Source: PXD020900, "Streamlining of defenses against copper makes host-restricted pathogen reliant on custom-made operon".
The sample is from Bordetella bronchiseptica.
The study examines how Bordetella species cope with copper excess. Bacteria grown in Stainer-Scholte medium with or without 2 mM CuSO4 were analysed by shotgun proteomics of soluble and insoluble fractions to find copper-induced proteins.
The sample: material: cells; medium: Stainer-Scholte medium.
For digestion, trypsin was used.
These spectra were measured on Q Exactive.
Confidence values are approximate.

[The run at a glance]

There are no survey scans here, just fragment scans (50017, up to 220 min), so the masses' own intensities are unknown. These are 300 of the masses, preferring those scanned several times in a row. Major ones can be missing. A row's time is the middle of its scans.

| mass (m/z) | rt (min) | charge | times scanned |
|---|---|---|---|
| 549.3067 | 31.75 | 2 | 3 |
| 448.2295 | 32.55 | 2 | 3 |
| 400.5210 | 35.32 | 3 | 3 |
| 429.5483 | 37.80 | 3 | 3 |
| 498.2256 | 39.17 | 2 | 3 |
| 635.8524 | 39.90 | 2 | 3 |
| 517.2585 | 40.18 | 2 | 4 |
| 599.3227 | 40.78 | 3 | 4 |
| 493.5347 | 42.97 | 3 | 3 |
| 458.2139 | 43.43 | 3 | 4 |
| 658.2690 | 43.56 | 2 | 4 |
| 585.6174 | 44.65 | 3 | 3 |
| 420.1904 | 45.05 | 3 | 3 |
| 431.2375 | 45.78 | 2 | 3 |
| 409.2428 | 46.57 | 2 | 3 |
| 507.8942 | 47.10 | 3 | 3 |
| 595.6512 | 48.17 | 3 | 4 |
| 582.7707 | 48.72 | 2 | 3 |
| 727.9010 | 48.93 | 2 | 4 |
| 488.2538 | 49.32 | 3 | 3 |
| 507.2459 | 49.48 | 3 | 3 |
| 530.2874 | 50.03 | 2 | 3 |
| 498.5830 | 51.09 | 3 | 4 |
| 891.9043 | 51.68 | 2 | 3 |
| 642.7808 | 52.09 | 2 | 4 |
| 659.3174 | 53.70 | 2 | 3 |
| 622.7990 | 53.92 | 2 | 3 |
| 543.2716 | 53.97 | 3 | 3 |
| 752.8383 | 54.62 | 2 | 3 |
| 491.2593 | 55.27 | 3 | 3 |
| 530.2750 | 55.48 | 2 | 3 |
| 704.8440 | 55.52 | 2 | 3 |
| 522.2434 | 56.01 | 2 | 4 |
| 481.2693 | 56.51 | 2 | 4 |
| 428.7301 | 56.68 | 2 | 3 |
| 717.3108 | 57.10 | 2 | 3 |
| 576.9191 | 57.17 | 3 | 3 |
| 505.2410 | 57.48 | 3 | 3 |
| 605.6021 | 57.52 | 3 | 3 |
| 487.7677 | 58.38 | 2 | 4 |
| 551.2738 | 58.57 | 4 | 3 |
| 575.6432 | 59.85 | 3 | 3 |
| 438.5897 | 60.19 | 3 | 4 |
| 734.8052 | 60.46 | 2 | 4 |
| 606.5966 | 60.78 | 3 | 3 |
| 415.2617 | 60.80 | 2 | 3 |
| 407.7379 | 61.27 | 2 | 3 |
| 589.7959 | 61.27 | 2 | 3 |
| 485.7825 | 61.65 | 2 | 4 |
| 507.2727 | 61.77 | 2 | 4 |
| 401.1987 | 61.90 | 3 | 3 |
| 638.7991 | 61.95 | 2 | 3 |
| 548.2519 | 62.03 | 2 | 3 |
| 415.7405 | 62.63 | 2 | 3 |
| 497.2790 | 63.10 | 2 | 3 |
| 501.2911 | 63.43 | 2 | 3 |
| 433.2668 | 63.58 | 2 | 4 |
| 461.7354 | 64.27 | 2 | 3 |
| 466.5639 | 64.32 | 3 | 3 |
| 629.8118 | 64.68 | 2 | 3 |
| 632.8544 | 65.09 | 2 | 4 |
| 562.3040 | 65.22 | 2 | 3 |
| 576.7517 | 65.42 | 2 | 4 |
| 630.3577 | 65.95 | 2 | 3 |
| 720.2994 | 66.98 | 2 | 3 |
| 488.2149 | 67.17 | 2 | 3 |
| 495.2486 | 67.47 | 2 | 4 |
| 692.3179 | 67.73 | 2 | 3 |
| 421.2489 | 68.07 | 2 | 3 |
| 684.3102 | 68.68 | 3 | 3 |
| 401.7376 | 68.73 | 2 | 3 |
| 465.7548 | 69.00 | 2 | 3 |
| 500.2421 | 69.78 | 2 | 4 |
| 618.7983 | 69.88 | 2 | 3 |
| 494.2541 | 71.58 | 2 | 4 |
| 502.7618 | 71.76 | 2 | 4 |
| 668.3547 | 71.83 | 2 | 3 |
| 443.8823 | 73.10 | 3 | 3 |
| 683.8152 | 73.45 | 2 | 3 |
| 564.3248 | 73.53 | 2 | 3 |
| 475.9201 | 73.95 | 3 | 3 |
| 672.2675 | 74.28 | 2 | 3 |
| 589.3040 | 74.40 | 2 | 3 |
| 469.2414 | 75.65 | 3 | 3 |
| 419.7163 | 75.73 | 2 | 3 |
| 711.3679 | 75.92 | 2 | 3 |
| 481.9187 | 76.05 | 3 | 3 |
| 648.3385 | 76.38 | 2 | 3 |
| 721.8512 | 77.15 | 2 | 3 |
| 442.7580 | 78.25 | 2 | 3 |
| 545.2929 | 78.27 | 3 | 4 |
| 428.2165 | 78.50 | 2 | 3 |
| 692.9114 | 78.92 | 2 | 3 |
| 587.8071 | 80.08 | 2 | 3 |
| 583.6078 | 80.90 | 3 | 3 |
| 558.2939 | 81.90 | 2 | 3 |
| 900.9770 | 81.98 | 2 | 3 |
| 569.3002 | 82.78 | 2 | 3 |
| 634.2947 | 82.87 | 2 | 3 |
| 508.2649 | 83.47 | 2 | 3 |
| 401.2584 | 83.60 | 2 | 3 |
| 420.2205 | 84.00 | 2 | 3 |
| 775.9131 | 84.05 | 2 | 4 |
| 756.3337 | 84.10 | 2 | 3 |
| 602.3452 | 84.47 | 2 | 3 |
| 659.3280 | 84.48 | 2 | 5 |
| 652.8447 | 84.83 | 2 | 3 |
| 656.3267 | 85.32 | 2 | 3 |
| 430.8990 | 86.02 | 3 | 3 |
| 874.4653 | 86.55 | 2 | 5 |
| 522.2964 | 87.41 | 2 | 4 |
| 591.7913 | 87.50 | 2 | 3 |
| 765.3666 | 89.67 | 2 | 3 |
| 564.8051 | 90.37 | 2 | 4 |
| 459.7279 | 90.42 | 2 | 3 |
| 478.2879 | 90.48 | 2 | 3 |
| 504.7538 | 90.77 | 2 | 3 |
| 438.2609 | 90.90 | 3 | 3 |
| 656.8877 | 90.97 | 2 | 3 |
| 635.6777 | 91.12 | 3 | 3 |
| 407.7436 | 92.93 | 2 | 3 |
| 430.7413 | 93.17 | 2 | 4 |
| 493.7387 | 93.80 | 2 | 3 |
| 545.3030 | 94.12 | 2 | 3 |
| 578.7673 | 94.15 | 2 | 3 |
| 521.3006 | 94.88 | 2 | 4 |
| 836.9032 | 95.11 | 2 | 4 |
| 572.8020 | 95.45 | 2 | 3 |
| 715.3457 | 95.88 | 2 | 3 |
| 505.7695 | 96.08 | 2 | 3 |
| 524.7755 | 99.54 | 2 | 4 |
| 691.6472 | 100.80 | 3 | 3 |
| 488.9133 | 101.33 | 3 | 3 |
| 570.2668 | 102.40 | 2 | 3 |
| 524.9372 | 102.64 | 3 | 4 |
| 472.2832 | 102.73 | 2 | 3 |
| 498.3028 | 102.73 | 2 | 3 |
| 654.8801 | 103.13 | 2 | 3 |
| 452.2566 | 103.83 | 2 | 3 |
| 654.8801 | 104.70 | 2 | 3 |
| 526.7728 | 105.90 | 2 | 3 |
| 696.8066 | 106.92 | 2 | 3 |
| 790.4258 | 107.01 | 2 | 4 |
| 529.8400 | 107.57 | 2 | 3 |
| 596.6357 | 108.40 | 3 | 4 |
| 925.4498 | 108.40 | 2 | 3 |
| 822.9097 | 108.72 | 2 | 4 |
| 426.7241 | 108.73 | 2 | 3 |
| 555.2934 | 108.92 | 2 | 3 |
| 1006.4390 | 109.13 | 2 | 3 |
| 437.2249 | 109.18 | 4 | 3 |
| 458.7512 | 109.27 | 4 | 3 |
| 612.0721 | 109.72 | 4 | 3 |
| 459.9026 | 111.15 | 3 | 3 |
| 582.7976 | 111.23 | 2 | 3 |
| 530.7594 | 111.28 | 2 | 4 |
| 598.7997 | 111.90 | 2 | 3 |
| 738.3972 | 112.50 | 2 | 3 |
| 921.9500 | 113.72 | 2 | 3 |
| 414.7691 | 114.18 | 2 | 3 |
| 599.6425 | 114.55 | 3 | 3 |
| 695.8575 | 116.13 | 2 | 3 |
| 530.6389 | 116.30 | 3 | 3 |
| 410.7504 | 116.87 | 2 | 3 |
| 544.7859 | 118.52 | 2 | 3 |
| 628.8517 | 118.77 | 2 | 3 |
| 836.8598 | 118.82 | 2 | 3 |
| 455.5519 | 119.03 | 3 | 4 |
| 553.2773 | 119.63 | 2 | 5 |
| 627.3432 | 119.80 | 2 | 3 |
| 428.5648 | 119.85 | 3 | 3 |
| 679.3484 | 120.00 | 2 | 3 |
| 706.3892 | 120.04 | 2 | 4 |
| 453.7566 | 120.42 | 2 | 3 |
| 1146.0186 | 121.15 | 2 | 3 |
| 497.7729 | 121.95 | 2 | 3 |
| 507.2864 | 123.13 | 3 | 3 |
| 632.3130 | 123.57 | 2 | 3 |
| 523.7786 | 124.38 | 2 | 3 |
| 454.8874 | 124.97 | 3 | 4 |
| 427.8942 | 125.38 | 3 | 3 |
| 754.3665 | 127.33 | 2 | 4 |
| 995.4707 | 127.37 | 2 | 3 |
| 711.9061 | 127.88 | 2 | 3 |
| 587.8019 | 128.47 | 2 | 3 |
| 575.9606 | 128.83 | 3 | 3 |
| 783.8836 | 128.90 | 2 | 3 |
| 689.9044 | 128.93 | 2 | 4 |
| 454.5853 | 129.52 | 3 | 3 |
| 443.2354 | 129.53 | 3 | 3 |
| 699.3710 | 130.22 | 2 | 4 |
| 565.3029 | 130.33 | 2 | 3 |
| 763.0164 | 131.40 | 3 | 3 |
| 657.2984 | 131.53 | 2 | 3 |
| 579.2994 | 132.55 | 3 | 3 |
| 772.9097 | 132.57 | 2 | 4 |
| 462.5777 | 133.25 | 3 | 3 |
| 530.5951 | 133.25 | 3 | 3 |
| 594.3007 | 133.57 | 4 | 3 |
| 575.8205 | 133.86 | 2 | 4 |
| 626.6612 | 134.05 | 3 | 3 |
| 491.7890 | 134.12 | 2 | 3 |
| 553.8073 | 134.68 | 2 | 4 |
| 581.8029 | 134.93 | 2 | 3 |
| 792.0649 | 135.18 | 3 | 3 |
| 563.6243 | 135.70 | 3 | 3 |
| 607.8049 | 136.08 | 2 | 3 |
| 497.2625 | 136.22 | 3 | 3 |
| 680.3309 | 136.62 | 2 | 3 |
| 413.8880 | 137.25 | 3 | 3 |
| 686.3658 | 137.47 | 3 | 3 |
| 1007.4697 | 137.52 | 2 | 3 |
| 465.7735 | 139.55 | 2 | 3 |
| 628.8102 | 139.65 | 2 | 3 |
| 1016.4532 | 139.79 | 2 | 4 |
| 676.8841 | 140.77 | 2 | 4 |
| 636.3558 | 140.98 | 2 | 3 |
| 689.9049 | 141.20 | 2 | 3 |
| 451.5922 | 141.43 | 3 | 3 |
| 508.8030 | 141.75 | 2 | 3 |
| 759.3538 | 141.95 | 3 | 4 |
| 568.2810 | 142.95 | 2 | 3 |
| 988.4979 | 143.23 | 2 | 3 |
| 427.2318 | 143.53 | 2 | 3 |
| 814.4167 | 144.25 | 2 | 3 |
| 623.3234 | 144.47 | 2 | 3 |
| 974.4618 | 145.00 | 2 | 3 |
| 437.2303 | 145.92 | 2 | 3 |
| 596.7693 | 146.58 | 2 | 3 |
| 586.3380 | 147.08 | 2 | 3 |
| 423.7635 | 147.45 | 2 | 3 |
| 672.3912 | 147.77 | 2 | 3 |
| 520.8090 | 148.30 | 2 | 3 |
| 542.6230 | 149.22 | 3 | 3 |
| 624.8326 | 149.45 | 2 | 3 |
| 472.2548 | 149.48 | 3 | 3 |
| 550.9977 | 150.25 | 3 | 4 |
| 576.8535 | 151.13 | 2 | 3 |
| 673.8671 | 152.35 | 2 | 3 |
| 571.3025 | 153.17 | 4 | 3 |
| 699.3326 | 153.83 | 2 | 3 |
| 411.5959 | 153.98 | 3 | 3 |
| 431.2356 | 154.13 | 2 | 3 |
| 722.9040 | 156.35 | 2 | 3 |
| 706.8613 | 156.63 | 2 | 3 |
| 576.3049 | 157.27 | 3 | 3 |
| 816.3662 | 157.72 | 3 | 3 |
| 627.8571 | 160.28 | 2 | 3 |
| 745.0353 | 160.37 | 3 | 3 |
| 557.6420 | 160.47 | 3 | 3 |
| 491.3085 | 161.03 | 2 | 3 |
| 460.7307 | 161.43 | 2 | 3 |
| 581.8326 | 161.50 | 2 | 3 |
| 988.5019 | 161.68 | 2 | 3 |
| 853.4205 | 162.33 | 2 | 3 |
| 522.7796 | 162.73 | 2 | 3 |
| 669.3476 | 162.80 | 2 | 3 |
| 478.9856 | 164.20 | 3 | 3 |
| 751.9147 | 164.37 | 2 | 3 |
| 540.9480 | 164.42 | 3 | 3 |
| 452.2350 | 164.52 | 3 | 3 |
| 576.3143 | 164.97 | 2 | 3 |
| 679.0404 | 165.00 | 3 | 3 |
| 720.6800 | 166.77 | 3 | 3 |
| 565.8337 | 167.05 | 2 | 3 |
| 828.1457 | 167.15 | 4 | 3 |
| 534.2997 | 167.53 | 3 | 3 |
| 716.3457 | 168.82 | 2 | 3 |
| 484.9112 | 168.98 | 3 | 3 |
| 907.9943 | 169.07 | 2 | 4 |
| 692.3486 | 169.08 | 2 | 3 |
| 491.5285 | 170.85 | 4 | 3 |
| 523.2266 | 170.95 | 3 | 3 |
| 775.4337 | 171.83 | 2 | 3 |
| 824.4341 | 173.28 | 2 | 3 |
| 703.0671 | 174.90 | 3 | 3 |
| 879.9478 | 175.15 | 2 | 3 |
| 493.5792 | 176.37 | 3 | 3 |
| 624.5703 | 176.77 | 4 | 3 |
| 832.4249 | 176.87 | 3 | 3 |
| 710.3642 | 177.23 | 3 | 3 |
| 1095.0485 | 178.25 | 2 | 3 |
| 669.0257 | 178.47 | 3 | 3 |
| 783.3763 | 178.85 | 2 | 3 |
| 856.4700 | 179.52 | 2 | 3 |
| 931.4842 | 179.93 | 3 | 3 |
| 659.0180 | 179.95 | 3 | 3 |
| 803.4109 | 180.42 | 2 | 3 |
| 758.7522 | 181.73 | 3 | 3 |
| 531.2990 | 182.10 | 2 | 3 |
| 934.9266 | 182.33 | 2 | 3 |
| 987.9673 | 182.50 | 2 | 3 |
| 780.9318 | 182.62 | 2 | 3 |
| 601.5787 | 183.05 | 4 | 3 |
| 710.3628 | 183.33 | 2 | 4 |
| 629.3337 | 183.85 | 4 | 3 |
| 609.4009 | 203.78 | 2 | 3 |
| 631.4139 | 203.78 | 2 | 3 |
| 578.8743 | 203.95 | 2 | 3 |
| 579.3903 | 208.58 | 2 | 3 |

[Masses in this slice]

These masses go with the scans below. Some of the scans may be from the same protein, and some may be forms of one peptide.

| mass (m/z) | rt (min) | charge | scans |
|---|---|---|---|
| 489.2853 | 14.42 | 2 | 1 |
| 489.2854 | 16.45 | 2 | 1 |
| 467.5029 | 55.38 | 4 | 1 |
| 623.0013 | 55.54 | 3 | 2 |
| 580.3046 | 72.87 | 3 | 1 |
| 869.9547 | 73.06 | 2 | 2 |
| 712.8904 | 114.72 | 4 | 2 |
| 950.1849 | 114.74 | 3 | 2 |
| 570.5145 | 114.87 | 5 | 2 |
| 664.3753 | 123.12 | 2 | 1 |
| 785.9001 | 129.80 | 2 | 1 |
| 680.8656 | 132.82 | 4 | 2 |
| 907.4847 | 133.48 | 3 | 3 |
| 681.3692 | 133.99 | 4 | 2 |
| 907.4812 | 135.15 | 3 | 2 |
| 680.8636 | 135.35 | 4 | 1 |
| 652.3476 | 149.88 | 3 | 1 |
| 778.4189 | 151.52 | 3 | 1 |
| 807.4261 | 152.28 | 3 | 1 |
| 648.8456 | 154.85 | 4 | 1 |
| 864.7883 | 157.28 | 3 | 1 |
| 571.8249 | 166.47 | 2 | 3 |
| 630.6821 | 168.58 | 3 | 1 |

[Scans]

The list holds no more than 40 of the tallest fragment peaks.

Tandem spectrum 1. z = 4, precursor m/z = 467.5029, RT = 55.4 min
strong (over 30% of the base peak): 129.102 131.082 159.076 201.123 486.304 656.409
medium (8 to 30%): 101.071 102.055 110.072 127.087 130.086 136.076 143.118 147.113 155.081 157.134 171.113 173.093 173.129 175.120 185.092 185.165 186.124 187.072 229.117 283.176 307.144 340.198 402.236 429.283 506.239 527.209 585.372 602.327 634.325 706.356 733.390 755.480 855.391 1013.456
Fragment assignments:
101.071  immonium Q
102.055  immonium E
129.102  y1-H2O
130.086  y1-NH3
131.082  a2
147.113  y1
159.076  b2
283.176  int. PGK
340.198  int. GPGK
429.283  y4
486.304  y5
527.209  int. PDQGE
585.372  y6
656.409  y7
755.480  y8
1013.456  b10
Best match: SAAEKPDQGEVVAVGPGKK [0.90]
Source protein: Co-chaperonin GroES (groES, P0A340)

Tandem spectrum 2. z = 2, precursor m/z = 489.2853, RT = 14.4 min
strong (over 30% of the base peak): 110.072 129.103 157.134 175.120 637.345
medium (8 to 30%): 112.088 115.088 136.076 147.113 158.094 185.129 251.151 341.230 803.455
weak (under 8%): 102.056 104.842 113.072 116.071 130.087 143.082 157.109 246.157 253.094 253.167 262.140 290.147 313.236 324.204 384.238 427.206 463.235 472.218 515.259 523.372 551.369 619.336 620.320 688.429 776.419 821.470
Fragment assignments:
110.072  immonium H
112.088  immonium R-NH3
157.109  y1-H2O
157.134  a2
158.094  y1-NH3
175.120  y1
185.129  b2
251.151  int. LH
253.094  int. HD
290.147  y2
313.236  a3
324.204  b3-NH3
341.230  b3
427.206  y3
463.235  int. PLHD
523.372  a5
551.369  b5
619.336  y5-H2O
620.320  y5-NH3
637.345  y5
688.429  b6
776.419  y6-NH3
803.455  b7
Best match: ALRPLHDR [0.99]
Source protein: Co-chaperonin GroES (groES, P0A340)

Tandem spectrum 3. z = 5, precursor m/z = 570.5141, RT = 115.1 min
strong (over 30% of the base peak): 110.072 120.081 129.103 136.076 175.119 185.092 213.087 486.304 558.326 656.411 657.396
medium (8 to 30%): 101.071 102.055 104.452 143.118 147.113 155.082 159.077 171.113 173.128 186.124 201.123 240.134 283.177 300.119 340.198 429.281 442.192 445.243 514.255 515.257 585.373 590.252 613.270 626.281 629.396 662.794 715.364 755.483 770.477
Relative to scan 1, this peptide measures about 981.55 Da heavier. Shared peaks include that scan's y1, y4, y5, y6, y7 and y8.
Fragment assignments:
101.071  immonium Q
102.055  immonium E
129.103  y1-H2O
147.113  y1
283.177  b3-H2O
300.119  int. PDS
340.198  int. GPGK
429.281  y4
442.192  int. PDSAA
445.243  b5
486.304  y5
558.326  b6
585.373  y6
626.281  int. PDQGEV
629.396  a7
656.411  y7
657.396  b7
755.483  y8
770.477  b8
Best match: KTASGIVIPDSAAEKPDQGEVVAVGPGKK [0.90]
Source protein: Co-chaperonin GroES (groES, P0A340)

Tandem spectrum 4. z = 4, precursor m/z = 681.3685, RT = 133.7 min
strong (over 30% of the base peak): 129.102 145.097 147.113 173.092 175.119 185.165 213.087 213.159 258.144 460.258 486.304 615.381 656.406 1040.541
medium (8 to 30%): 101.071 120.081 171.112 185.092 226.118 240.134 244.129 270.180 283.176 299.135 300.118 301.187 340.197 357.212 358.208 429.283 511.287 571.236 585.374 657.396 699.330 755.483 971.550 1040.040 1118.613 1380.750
Fragment assignments:
101.071  immonium Q
129.102  y1-H2O
145.097  a2
147.113  y1
173.092  b2
240.134  int. SGI-H2O
258.144  int. SGI
270.180  int. GIV
283.176  int. PGK
299.135  b4-H2O
300.118  int. PDS
340.197  int. GPGK
357.212  int. SGIV
429.283  y4
486.304  y5
511.287  b6-H2O
571.236  int. PDSAAE
585.374  y6
656.406  y7
755.483  y8
1040.040  y21++
1040.541  y21++ isotope
1380.750  y14
Best match: TASGIVIPDSAAEKPDQGEVVAVGPGKK picked at isotope +2 [0.90]
Source protein: Co-chaperonin GroES (groES, P0A340)

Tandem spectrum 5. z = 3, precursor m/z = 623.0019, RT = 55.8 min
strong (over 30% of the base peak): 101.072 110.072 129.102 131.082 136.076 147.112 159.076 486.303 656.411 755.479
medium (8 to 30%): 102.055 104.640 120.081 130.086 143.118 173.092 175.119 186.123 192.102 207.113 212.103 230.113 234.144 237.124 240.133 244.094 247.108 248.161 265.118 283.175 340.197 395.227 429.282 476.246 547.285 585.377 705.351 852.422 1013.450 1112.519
The same neutral mass as scan 1, in a different charge state and at about the same time. Recurring here: scan 1's b2, b10, y1, y4, y5, y6, y7 and y8.
Fragment assignments:
101.072  immonium Q
102.055  immonium E
129.102  y1-H2O
130.086  y1-NH3
131.082  a2
147.112  y1
159.076  b2
186.123  int. GK
212.103  b3-H2O
230.113  b3
244.094  int. DQ
283.175  int. PGK
340.197  int. GPGK
429.282  y4
486.303  y5
585.377  y6
656.411  y7
755.479  y8
852.422  b18-NH3++
1013.450  b10
1112.519  b11
Best match: SAAEKPDQGEVVAVGPGKK [0.99]
Source protein: Co-chaperonin GroES (groES, P0A340)

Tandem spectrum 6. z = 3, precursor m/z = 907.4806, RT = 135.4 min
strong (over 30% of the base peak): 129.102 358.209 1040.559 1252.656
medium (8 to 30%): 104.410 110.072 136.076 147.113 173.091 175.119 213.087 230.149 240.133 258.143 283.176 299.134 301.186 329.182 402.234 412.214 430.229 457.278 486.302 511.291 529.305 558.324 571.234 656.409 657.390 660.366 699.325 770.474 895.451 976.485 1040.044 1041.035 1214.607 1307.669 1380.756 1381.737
Relative to scan 3, this peptide measures about 128.11 Da lighter. The peaks in common include that scan's b6, b7, b8 and y1.
Fragment assignments:
129.102  y1-H2O
147.113  y1
230.149  b2
240.133  int. SGI-H2O
258.143  int. SGI
283.176  b3-H2O
301.186  b3
329.182  int. AEK
358.209  y4
457.278  y5
511.291  y6-NH3
558.324  b6
571.234  int. PDSAAE
657.390  b7
770.474  b8
1040.559  y11
1252.656  y13
1380.756  y14
Best match: KTASGIVIPDSAAEKPDQGEVVAVGPGK [0.90]
Source protein: Co-chaperonin GroES (groES, P0A340)

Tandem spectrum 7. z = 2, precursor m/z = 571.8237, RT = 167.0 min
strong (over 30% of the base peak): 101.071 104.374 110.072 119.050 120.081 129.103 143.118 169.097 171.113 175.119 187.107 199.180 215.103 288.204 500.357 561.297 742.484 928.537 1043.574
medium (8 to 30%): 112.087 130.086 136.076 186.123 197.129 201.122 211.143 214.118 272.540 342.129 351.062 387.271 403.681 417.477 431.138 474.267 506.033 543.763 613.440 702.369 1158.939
Fragment assignments:
112.087  immonium R-NH3
175.119  y1
187.107  a2
215.103  b2
288.204  y2
387.271  y3
500.357  y4
613.440  y5
742.484  y6
928.537  y8
1043.574  y9
Best match: VDGEELLVIR [0.99]
Source protein: Co-chaperonin GroES (groES, P0A340)

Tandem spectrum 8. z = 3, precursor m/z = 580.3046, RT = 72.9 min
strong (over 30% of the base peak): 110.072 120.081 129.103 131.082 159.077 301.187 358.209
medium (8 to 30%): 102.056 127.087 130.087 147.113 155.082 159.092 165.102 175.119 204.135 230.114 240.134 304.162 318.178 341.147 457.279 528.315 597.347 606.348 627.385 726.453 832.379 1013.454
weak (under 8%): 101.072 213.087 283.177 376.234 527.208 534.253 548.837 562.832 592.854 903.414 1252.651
Compared with scan 1, the neutral mass is about 128.09 Da lighter. The peaks in common include that scan's b2, b10 and y1. Shifted by that mass: that scan's y4 to 301.187 (y3 here), y5 to 358.209 (y4 here), y6 to 457.279 (y5 here), y7 to 528.315 (y6 here), y8 to 627.385 (y7 here).
Fragment assignments:
101.072  immonium Q
102.056  immonium E
127.087  int. GP-CO
129.103  y1-H2O
130.087  y1-NH3
131.082  a2
147.113  y1
155.082  int. GP
159.077  b2
204.135  y2
213.087  int. PD
230.114  b3
283.177  y3-H2O
301.187  y3
341.147  b4-H2O
358.209  y4
457.279  y5
527.208  int. PDQGE
528.315  y6
627.385  y7
726.453  y8
1013.454  b10
1252.651  y13
Best match: SAAEKPDQGEVVAVGPGK [0.99]
Source protein: Co-chaperonin GroES (groES, P0A340)

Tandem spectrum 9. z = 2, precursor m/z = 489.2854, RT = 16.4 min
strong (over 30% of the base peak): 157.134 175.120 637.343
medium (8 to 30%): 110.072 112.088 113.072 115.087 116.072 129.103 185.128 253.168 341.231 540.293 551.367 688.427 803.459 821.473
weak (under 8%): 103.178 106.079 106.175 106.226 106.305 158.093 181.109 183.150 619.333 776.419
Same precursor as scan 2, but 2 min later. Shared peaks include that scan's b2, b3, b5, b6, b7, y1 and y5.
Fragment assignments:
110.072  immonium H
112.088  immonium R-NH3
157.134  a2
158.093  y1-NH3
175.120  y1
185.128  b2
341.231  b3
540.293  y4
551.367  b5
619.333  y5-H2O
637.343  y5
688.427  b6
776.419  y6-NH3
803.459  b7
Best match: ALRPLHDR [0.99]
Source protein: Co-chaperonin GroES (groES, P0A340)

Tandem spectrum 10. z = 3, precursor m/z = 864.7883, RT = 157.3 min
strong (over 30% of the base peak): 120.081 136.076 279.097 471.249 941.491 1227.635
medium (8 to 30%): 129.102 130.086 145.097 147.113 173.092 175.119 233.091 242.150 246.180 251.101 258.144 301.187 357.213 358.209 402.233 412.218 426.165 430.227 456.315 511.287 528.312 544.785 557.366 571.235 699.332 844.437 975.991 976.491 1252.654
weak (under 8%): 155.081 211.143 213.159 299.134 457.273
Against scan 6, this peptide measures about 128.08 Da lighter. Recurring here: scan 6's y1, y4, y5 and y13.
Fragment assignments:
129.102  y1-H2O
130.086  y1-NH3
145.097  a2
147.113  y1
155.081  b2-H2O
173.092  b2
258.144  int. SGI
299.134  b4-H2O
301.187  y3
357.213  int. SGIV
358.209  y4
402.233  a5
412.218  b5-H2O
430.227  b5
457.273  y5
511.287  b6-H2O
528.312  y6
571.235  int. PDSAAE
941.491  b10
975.991  y20++
976.491  y20++ isotope
1252.654  y13
Best match: TASGIVIPDSAAEKPDQGEVVAVGPGK [0.90]
Source protein: Co-chaperonin GroES (groES, P0A340)

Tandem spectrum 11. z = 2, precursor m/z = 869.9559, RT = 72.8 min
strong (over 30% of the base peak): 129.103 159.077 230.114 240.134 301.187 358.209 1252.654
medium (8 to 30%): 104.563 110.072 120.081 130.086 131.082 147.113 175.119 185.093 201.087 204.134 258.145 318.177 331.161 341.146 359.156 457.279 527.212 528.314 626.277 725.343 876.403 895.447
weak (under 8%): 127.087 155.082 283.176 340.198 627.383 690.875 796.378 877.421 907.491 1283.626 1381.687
Same neutral mass as scan 8, in a different charge state and at about the same time. The peaks in common include that scan's y1, y2, y3, y4, y5, y6, y7 and y13.
Fragment assignments:
127.087  int. GP-CO
129.103  y1-H2O
130.086  y1-NH3
131.082  a2
147.113  y1
155.082  int. GP
159.077  b2
201.087  int. AE
204.134  y2
230.114  b3
240.134  int. EK-H2O
258.145  int. EK
283.176  y3-H2O
301.187  y3
331.161  a4
340.198  y4-H2O
341.146  b4-H2O
358.209  y4
359.156  b4
457.279  y5
527.212  int. PDQGE
528.314  y6
626.277  int. PDQGEV
627.383  y7
690.875  y14++
1252.654  y13
1381.687  b14
Best match: SAAEKPDQGEVVAVGPGK [0.99]
Source protein: Co-chaperonin GroES (groES, P0A340)

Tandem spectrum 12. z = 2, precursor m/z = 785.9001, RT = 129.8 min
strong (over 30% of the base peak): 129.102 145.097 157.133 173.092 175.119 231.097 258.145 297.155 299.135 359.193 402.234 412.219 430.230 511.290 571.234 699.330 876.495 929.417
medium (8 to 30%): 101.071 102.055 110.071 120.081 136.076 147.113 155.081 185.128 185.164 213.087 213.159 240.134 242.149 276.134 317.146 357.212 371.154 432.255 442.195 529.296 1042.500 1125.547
Against scan 10, the neutral mass is about 1021.56 Da lighter. Shared peaks include that scan's b2 and b5. Moved by the same mass: scan 10's y13 to 231.097 (y2 here).
Fragment assignments:
102.055  immonium E
145.097  a2
155.081  b2-H2O
173.092  b2
185.164  int. IV-CO
213.087  y2-H2O
213.159  int. IV
231.097  y2
240.134  int. EK-H2O
258.145  int. EK
299.135  b4-H2O
317.146  b4
357.212  int. SGIV
359.193  y3
371.154  int. PDSA
402.234  a5
412.219  b5-H2O
430.230  b5
442.195  int. PDSAA
511.290  b6-H2O
529.296  b6
571.234  int. PDSAAE
699.330  y7-H2O
929.417  y9
1042.500  y10
Best match: TASGIVIPDSAAEKPD [0.90]
Source protein: Co-chaperonin GroES (groES, P0A340)

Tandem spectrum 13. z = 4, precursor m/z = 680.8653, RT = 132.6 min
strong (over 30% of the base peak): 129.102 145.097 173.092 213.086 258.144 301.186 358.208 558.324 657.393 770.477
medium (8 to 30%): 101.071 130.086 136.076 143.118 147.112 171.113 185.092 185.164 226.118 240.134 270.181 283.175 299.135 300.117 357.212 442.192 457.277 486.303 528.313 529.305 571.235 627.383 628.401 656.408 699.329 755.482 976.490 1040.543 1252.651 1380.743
The same neutral mass as scan 6, at another charge, but 3 min earlier. Recurring here: that scan's b6, b7, b8, y1, y4, y5, y13 and y14.
Fragment assignments:
101.071  immonium Q
129.102  y1-H2O
130.086  y1-NH3
147.112  y1
240.134  int. SGI-H2O
258.144  int. SGI
270.181  int. GIV
283.175  b3-H2O
300.117  int. PDS
301.186  b3
357.212  int. SGIV
358.208  y4
442.192  int. PDSAA
457.277  y5
528.313  y6
558.324  b6
571.235  int. PDSAAE
627.383  y7
657.393  b7
770.477  b8
1252.651  y13
1380.743  y14
Best match: KTASGIVIPDSAAEKPDQGEVVAVGPGK [0.90]
Source protein: Co-chaperonin GroES (groES, P0A340)

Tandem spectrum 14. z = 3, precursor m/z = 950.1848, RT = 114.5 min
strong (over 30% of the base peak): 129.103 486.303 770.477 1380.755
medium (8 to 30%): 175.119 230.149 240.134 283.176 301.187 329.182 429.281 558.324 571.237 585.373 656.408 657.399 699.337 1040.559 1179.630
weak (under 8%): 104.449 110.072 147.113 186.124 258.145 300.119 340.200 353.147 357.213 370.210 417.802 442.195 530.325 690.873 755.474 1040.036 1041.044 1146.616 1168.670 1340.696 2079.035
The same neutral mass as scan 3, at another charge. The peaks in common include scan 3's b7, b8, y1, y4, y5, y6, y7 and y8.
Fragment assignments:
129.103  y1-H2O
147.113  y1
186.124  int. GK
230.149  b2
240.134  int. EK-H2O
258.145  int. EK
283.176  b3-H2O
300.119  int. PDS
301.187  b3
329.182  int. AEK
340.200  int. GPGK
357.213  int. SGIV
370.210  b4-H2O
429.281  y4
442.195  int. PDSAA
486.303  y5
558.324  b6
571.237  int. PDSAAE
585.373  y6
656.408  y7
657.399  b7
690.873  y14++
755.474  y8
770.477  b8
1040.036  y21++
1168.670  y12
1340.696  b14
1380.755  y14
Best match: KTASGIVIPDSAAEKPDQGEVVAVGPGKK [0.99]
Source protein: Co-chaperonin GroES (groES, P0A340)

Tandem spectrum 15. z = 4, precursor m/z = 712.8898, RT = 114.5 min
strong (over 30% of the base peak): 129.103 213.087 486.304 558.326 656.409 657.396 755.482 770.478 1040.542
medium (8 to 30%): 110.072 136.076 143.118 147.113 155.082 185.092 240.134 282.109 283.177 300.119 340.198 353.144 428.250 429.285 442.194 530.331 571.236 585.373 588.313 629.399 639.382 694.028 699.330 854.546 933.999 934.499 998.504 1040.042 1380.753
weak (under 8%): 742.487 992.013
The same neutral mass as scan 14, in a different charge state and at about the same time. The peaks in common include scan 14's y1, y4, y5, y6, y7, y8, y14 and y21++.
Fragment assignments:
129.103  y1-H2O
147.113  y1
155.082  int. GP
185.092  int. PD-CO
213.087  int. PD
282.109  int. PDS-H2O
283.177  b3-H2O
300.119  int. PDS
340.198  int. GPGK
429.285  y4
442.194  int. PDSAA
486.304  y5
530.331  a6
558.326  b6
571.236  int. PDSAAE
585.373  y6
629.399  a7
639.382  b7-H2O
656.409  y7
657.396  b7
742.487  a8
755.482  y8
770.478  b8
854.546  y9
933.999  y19++
934.499  y19++ isotope
1040.042  y21++
1040.542  y21++ isotope
1380.753  y14
Best match: KTASGIVIPDSAAEKPDQGEVVAVGPGKK [0.90]
Source protein: Co-chaperonin GroES (groES, P0A340)

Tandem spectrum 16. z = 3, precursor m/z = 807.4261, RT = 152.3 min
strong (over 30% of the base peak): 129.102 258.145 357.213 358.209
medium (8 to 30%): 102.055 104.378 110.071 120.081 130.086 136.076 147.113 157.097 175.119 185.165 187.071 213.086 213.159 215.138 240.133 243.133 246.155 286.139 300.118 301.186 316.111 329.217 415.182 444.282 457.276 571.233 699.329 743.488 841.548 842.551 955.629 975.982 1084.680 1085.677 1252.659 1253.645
Compared with scan 10, the neutral mass is about 172.09 Da lighter. Recurring here: that scan's y1, y3, y4, y5, y13 and y20++. Shifted by that mass: that scan's b5 to 258.145 (b3 here).
Fragment assignments:
102.055  immonium E
129.102  y1-H2O
130.086  y1-NH3
147.113  y1
240.133  b3-H2O
258.145  b3
286.139  int. GEV
300.118  int. PDS
301.186  y3
329.217  a4
357.213  b4
358.209  y4
457.276  y5
571.233  int. PDSAAE
975.982  y20++
1252.659  y13
Best match: SGIVIPDSAAEKPDQGEVVAVGPGK [0.90]
Source protein: Co-chaperonin GroES (groES, P0A340)

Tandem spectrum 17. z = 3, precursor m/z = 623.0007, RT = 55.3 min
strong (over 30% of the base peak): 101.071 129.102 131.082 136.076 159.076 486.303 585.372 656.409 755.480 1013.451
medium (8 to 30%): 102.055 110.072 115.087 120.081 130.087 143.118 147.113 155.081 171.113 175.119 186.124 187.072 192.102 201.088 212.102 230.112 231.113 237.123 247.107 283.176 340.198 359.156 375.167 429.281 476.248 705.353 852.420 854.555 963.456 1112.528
The same neutral mass as scan 1, at another charge and at about the same time. Recurring here: that scan's b2, b10, y1, y4, y5, y6, y7 and y8.
Fragment assignments:
101.071  immonium Q
102.055  immonium E
129.102  y1-H2O
130.087  y1-NH3
131.082  a2
143.118  int. VA-CO
147.113  y1
155.081  int. GP
159.076  b2
171.113  int. VA
186.124  int. GK
187.072  int. GE
201.088  int. AE
212.102  b3-H2O
230.112  b3
283.176  int. PGK
340.198  int. GPGK
359.156  b4
429.281  y4
486.303  y5
585.372  y6
656.409  y7
755.480  y8
1013.451  b10
1112.528  b11
Best match: SAAEKPDQGEVVAVGPGKK [0.99]
Source protein: Co-chaperonin GroES (groES, P0A340)

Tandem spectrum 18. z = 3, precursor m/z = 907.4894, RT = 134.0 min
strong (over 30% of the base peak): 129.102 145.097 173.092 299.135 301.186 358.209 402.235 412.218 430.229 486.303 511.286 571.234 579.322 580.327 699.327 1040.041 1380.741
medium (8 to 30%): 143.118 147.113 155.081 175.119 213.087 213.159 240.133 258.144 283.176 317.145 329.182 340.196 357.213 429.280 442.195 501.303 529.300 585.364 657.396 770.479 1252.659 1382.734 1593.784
Against scan 15, this peptide measures about 128.08 Da lighter. Recurring here: scan 15's y1, y4, y5, y6, y14 and y21++. Moved by the same mass: that scan's b7 to 529.300 (b6 here).
Fragment assignments:
129.102  y1-H2O
145.097  a2
147.113  y1
155.081  b2-H2O
173.092  b2
240.133  int. SGI-H2O
258.144  int. SGI
283.176  int. PGK
299.135  b4-H2O
317.145  b4
329.182  int. AEK
340.196  int. GPGK
357.213  int. SGIV
402.235  a5
412.218  b5-H2O
429.280  y4
430.229  b5
442.195  int. PDSAA
486.303  y5
501.303  a6
511.286  b6-H2O
529.300  b6
571.234  int. PDSAAE
585.364  y6
1040.041  y21++
1380.741  y14
Best match: TASGIVIPDSAAEKPDQGEVVAVGPGKK [0.90]
Source protein: Co-chaperonin GroES (groES, P0A340)

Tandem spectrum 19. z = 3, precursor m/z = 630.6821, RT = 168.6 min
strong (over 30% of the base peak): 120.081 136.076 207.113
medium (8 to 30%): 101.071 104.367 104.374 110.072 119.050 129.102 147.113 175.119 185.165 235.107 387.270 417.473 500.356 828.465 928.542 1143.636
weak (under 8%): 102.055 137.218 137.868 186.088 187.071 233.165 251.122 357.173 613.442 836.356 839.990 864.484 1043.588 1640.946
Compared with scan 7, this peptide measures about 747.39 Da heavier. The peaks in common include scan 7's y1, y3, y4, y5, y8 and y9.
Fragment assignments:
101.071  immonium Q
102.055  immonium E
136.076  immonium Y
175.119  y1
186.088  int. GQ
187.071  int. GE
207.113  a2
235.107  b2
387.270  y3
500.356  y4
613.442  y5
828.465  y15++
928.542  y8
1043.588  y9
Best match: YAGQTVKVDGEELLVIR [0.90]
Source protein: Co-chaperonin GroES (groES, P0A340)

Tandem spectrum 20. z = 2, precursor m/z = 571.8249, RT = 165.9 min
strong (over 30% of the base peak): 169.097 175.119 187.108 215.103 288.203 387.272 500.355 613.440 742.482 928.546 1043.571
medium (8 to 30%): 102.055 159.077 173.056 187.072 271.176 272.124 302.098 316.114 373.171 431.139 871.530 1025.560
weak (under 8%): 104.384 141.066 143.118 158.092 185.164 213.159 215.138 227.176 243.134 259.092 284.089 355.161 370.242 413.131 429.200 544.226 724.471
The same precursor as scan 7. Recurring here: that scan's y1, y2, y3, y4, y5, y6, y8 and y9.
Fragment assignments:
102.055  immonium E
158.092  y1-NH3
159.077  int. GE-CO
173.056  int. DG
175.119  y1
185.164  int. LV-CO
187.072  int. GE
187.108  a2
213.159  int. LV
215.103  b2
215.138  int. EL-CO
227.176  int. LL
243.134  int. EL
259.092  int. EE
271.176  y2-NH3
272.124  b3
284.089  int. DGE-H2O
288.203  y2
302.098  int. DGE
316.114  int. GEE
370.242  y3-NH3
387.272  y3
429.200  int. GEEL
431.139  int. DGEE
500.355  y4
613.440  y5
724.471  y6-H2O
742.482  y6
871.530  y7
928.546  y8
1025.560  y9-H2O
1043.571  y9
Best match: VDGEELLVIR [0.99]
Source protein: Co-chaperonin GroES (groES, P0A340)

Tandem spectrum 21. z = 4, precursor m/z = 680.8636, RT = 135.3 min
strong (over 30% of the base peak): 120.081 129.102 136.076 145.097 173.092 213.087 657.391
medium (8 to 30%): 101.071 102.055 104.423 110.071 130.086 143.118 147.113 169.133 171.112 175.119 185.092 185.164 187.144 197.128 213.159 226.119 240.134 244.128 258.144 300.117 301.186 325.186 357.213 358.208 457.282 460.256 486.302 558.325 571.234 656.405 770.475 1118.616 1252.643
Same neutral mass as scan 6, at another charge and at about the same time. Shared peaks include scan 6's b3, b6, b7, b8, y1, y4 and y13.
Fragment assignments:
101.071  immonium Q
102.055  immonium E
129.102  y1-H2O
130.086  y1-NH3
147.113  y1
240.134  int. SGI-H2O
258.144  int. SGI
300.117  int. PDS
301.186  b3
325.186  int. AVGP
357.213  int. SGIV
358.208  y4
558.325  b6
571.234  int. PDSAAE
657.391  b7
770.475  b8
1252.643  y13
Best match: KTASGIVIPDSAAEKPDQGEVVAVGPGK [0.90]
Source protein: Co-chaperonin GroES (groES, P0A340)

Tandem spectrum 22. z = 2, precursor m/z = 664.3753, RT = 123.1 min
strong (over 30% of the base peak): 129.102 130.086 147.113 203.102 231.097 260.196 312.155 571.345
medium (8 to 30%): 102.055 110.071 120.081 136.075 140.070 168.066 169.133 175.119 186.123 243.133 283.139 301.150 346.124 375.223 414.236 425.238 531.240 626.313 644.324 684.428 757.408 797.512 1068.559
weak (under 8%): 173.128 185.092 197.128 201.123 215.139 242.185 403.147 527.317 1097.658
Fragment assignments:
102.055  immonium E
129.102  y1-H2O
130.086  y1-NH3
147.113  y1
169.133  int. PV-CO
186.123  int. GK
197.128  int. PV
203.102  a2
231.097  b2
242.185  y2-H2O
260.196  y2
301.150  int. DGK
312.155  int. PVD
346.124  b3
375.223  y3
403.147  b4
414.236  int. DGKI
425.238  int. LPVD
531.240  b5
571.345  y5
626.313  b6-H2O
644.324  b6
684.428  y6
757.408  b7
797.512  y7
1068.559  b10
1097.658  y10
Best match: TEDGKILPVDLK [0.99]
Source protein: Co-chaperonin GroES (groES, P0A340)

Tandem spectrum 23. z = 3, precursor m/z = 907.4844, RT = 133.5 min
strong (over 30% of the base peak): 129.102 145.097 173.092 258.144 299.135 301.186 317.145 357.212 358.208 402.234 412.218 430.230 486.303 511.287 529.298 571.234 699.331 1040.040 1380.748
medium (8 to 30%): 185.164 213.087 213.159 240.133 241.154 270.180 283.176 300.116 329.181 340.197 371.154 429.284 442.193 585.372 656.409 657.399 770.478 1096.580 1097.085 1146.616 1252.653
Same precursor as scan 18. The peaks in common include scan 18's b4, b5, b6, y4, y5, y6, y14 and y21++.
Fragment assignments:
129.102  y1-H2O
145.097  a2
173.092  b2
185.164  int. IV-CO
213.087  int. PD
213.159  int. IV
240.133  int. EK-H2O
258.144  int. EK
270.180  int. GIV
283.176  int. PGK
299.135  b4-H2O
300.116  int. PDS
317.145  b4
329.181  int. AEK
340.197  int. GPGK
357.212  int. SGIV
371.154  int. PDSA
402.234  a5
412.218  b5-H2O
429.284  y4
430.230  b5
442.193  int. PDSAA
486.303  y5
511.287  b6-H2O
529.298  b6
571.234  int. PDSAAE
585.372  y6
656.409  y7
1040.040  y21++
1096.580  y22++
1097.085  y22++ isotope
1380.748  y14
Best match: TASGIVIPDSAAEKPDQGEVVAVGPGKK [0.90]
Source protein: Co-chaperonin GroES (groES, P0A340)

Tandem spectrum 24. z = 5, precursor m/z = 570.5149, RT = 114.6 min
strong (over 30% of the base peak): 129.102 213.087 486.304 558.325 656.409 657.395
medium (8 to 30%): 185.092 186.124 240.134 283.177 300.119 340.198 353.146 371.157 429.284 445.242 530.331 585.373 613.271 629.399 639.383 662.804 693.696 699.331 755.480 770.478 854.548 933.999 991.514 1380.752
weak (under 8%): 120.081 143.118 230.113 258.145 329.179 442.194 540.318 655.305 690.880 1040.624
Same precursor as scan 3. The peaks in common include that scan's b6, b7, b8, y4, y5, y6, y7 and y8.
Fragment assignments:
129.102  y1-H2O
185.092  int. PD-CO
186.124  int. GK
213.087  int. PD
230.113  int. SAA
240.134  int. EK-H2O
258.145  int. EK
283.177  b3-H2O
300.119  int. PDS
340.198  int. GPGK
371.157  int. PDSA
429.284  y4
442.194  int. PDSAA
445.242  b5
486.304  y5
530.331  a6
540.318  b6-H2O
558.325  b6
585.373  y6
629.399  a7
639.383  b7-H2O
656.409  y7
657.395  b7
690.880  y14++
693.696  y21+++
755.480  y8
770.478  b8
854.548  y9
933.999  y19++
991.514  y20++
1380.752  y14
Best match: KTASGIVIPDSAAEKPDQGEVVAVGPGKK [0.99]
Source protein: Co-chaperonin GroES (groES, P0A340)

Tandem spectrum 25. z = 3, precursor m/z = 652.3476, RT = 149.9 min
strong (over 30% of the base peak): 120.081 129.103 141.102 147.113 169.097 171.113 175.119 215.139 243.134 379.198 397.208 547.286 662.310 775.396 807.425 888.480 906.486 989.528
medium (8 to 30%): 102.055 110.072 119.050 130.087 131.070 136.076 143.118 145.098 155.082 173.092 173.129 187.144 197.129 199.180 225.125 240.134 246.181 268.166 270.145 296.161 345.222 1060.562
Fragment assignments: nothing assigned
Best match: unidentified
Several fragments fit a peptide of similar m/z: ELATIIDSDAVR [z=2] - y1 175.119, b2 243.134, y3 345.222, y5 547.286, y6 662.310, y7 775.396, y8 888.480, y9 989.528, y10 1060.562

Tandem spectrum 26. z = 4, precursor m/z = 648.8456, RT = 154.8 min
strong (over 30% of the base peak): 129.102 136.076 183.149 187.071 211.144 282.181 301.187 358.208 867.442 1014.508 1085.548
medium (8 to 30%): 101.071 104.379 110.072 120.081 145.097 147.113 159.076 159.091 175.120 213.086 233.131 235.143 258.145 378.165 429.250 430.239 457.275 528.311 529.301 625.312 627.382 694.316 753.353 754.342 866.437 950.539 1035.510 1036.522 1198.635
Same neutral mass as scan 10, in a different charge state, but 2 min earlier. The peaks in common include that scan's y1, y3, y4, y5 and y6.
Fragment assignments:
101.071  immonium Q
129.102  y1-H2O
145.097  a2
147.113  y1
301.187  y3
358.208  y4
457.275  y5
528.311  y6
529.301  b6
627.382  y7
Best match: TASGIVIPDSAAEKPDQGEVVAVGPGK [0.90]
Source protein: Co-chaperonin GroES (groES, P0A340)

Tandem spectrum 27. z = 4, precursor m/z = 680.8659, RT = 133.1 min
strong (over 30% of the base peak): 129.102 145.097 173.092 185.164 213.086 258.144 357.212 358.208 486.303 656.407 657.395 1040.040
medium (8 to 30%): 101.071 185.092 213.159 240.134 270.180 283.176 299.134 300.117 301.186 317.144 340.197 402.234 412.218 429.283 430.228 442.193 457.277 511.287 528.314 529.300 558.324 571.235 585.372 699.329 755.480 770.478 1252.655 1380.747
The same neutral mass as scan 23, at another charge and at about the same time. Recurring here: scan 23's b5, b6, y4, y5, y6, y7, y14 and y21++.
Fragment assignments:
101.071  immonium Q
129.102  y1-H2O
145.097  a2
173.092  b2
185.092  int. PD-CO
185.164  int. IV-CO
213.086  int. PD
213.159  int. IV
240.134  int. EK-H2O
258.144  int. EK
270.180  int. GIV
283.176  int. PGK
299.134  b4-H2O
300.117  int. PDS
317.144  b4
340.197  int. GPGK
357.212  int. SGIV
402.234  a5
412.218  b5-H2O
429.283  y4
430.228  b5
442.193  int. PDSAA
486.303  y5
511.287  b6-H2O
529.300  b6
571.235  int. PDSAAE
585.372  y6
656.407  y7
755.480  y8
1040.040  y21++
1380.747  y14
Best match: TASGIVIPDSAAEKPDQGEVVAVGPGKK [0.90]
Source protein: Co-chaperonin GroES (groES, P0A340)

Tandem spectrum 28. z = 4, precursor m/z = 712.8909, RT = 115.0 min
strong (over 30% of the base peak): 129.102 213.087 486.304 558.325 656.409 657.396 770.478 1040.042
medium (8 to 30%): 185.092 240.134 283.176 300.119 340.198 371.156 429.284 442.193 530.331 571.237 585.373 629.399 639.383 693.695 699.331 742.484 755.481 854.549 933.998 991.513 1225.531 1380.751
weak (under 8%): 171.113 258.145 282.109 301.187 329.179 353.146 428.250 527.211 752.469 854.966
The same neutral mass as scan 3, in a different charge state and at about the same time. Recurring here: scan 3's b6, b7, b8, y4, y5, y6, y7 and y8.
Fragment assignments:
129.102  y1-H2O
171.113  int. GI
185.092  int. PD-CO
213.087  int. PD
240.134  int. EK-H2O
258.145  int. EK
282.109  int. PDS-H2O
283.176  b3-H2O
300.119  int. PDS
301.187  b3
329.179  int. AEK
340.198  int. GPGK
371.156  int. PDSA
429.284  y4
442.193  int. PDSAA
486.304  y5
527.211  int. PDQGE
530.331  a6
558.325  b6
571.237  int. PDSAAE
585.373  y6
629.399  a7
639.383  b7-H2O
656.409  y7
657.396  b7
693.695  y21+++
742.484  a8
752.469  b8-H2O
755.481  y8
770.478  b8
854.549  y9
854.966  y17++
933.998  y19++
991.513  y20++
1040.042  y21++
1380.751  y14
Best match: KTASGIVIPDSAAEKPDQGEVVAVGPGKK [0.99]
Source protein: Co-chaperonin GroES (groES, P0A340)

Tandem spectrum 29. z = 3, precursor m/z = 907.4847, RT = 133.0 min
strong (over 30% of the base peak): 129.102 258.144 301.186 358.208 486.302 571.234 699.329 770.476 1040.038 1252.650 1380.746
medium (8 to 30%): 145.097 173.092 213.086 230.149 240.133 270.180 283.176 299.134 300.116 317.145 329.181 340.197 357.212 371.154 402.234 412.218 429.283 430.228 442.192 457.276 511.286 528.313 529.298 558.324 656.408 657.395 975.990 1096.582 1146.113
The same precursor as scan 23. Recurring here: that scan's b5, b6, y4, y5, y7, y14, y21++ and y22++.
Fragment assignments:
129.102  y1-H2O
145.097  a2
173.092  b2
240.133  int. SGI-H2O
258.144  int. SGI
270.180  int. GIV
283.176  int. PGK
299.134  b4-H2O
300.116  int. PDS
317.145  b4
329.181  int. AEK
340.197  int. GPGK
357.212  int. SGIV
371.154  int. PDSA
402.234  a5
412.218  b5-H2O
429.283  y4
430.228  b5
442.192  int. PDSAA
486.302  y5
511.286  b6-H2O
529.298  b6
571.234  int. PDSAAE
656.408  y7
1040.038  y21++
1096.582  y22++
1146.113  y23++
1380.746  y14
Best match: TASGIVIPDSAAEKPDQGEVVAVGPGKK [0.90]
Source protein: Co-chaperonin GroES (groES, P0A340)

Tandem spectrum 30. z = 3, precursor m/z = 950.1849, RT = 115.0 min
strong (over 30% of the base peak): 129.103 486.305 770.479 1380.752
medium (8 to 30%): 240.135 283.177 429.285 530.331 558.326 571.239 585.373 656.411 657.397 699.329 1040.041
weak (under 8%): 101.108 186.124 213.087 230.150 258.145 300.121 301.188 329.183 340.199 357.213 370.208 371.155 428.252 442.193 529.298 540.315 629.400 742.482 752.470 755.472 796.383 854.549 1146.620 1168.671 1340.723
Same precursor as scan 14. The peaks in common include scan 14's y4, y5, y6, y7, y8, y12, y14 and y21++.
Fragment assignments:
101.108  a1
129.103  y1-H2O
186.124  int. GK
213.087  int. PD
230.150  b2
240.135  int. EK-H2O
258.145  int. EK
283.177  b3-H2O
300.121  int. PDS
301.188  b3
329.183  int. AEK
340.199  int. GPGK
357.213  int. SGIV
370.208  b4-H2O
371.155  int. PDSA
429.285  y4
442.193  int. PDSAA
486.305  y5
530.331  a6
540.315  b6-H2O
558.326  b6
571.239  int. PDSAAE
585.373  y6
629.400  a7
656.411  y7
657.397  b7
742.482  a8
752.470  b8-H2O
755.472  y8
770.479  b8
854.549  y9
1040.041  y21++
1168.671  y12
1380.752  y14
Best match: KTASGIVIPDSAAEKPDQGEVVAVGPGKK [0.99]
Source protein: Co-chaperonin GroES (groES, P0A340)

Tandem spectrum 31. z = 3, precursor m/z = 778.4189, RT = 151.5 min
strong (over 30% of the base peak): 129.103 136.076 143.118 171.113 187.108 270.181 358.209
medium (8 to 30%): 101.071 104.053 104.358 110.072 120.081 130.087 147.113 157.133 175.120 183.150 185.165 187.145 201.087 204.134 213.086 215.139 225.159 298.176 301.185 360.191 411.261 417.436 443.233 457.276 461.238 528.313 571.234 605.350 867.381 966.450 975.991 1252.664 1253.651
Against scan 16, this peptide measures about 87.02 Da lighter. Recurring here: scan 16's y1, y3, y4, y5 and y20++.
Fragment assignments:
101.071  immonium Q
129.103  y1-H2O
130.087  y1-NH3
143.118  a2
147.113  y1
171.113  b2
187.108  y2-NH3
201.087  int. AE
204.134  y2
213.086  int. PD
270.181  b3
301.185  y3
358.209  y4
457.276  y5
528.313  y6
571.234  int. PDSAAE
975.991  y20++
Best match: GIVIPDSAAEKPDQGEVVAVGPGK [0.90]
Source protein: Co-chaperonin GroES (groES, P0A340)

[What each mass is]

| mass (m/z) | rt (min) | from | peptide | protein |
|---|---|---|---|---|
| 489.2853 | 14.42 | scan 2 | ALRPLHDR | groES |
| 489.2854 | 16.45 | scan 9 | ALRPLHDR | groES |
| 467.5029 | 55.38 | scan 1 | SAAEKPDQGEVVAVGPGKK | groES |
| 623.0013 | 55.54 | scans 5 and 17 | SAAEKPDQGEVVAVGPGKK | groES |
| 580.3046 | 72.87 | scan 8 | SAAEKPDQGEVVAVGPGK | groES |
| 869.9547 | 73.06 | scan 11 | SAAEKPDQGEVVAVGPGK | groES |
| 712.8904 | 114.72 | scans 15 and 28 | KTASGIVIPDSAAEKPDQGEVVAVGPGKK | groES |
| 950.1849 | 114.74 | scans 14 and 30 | KTASGIVIPDSAAEKPDQGEVVAVGPGKK | groES |
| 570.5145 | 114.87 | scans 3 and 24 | KTASGIVIPDSAAEKPDQGEVVAVGPGKK | groES |
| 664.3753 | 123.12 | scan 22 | TEDGKILPVDLK | groES |
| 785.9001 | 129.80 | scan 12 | TASGIVIPDSAAEKPD | groES |
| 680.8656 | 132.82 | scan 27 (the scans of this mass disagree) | TASGIVIPDSAAEKPDQGEVVAVGPGKK | groES |
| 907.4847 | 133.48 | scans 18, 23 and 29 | TASGIVIPDSAAEKPDQGEVVAVGPGKK | groES |
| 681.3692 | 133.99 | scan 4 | TASGIVIPDSAAEKPDQGEVVAVGPGKK picked at isotope +2 | groES |
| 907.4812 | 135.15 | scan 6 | KTASGIVIPDSAAEKPDQGEVVAVGPGK | groES |
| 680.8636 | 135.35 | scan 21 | KTASGIVIPDSAAEKPDQGEVVAVGPGK | groES |
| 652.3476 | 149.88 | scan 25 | unknown | - |
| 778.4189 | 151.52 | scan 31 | GIVIPDSAAEKPDQGEVVAVGPGK | groES |
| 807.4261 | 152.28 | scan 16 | SGIVIPDSAAEKPDQGEVVAVGPGK | groES |
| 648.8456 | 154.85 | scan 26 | TASGIVIPDSAAEKPDQGEVVAVGPGK | groES |
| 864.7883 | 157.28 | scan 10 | TASGIVIPDSAAEKPDQGEVVAVGPGK | groES |
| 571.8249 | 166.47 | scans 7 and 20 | VDGEELLVIR | groES |
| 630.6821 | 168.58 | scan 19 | YAGQTVKVDGEELLVIR | groES |

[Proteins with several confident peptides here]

- Scans 1, 2, 3, 4, 5, 6, 7, 8, 9, 10, 11, 12, 13, 14, 15, 16, 17, 18, 19, 20, 21, 22, 23, 24, 26, 27, 28, 29, 30 and 31: 13 peptides of Co-chaperonin GroES (groES, P0A340). These scans cover residues 2-9, 20-60 and 70-86 of its 95 residues.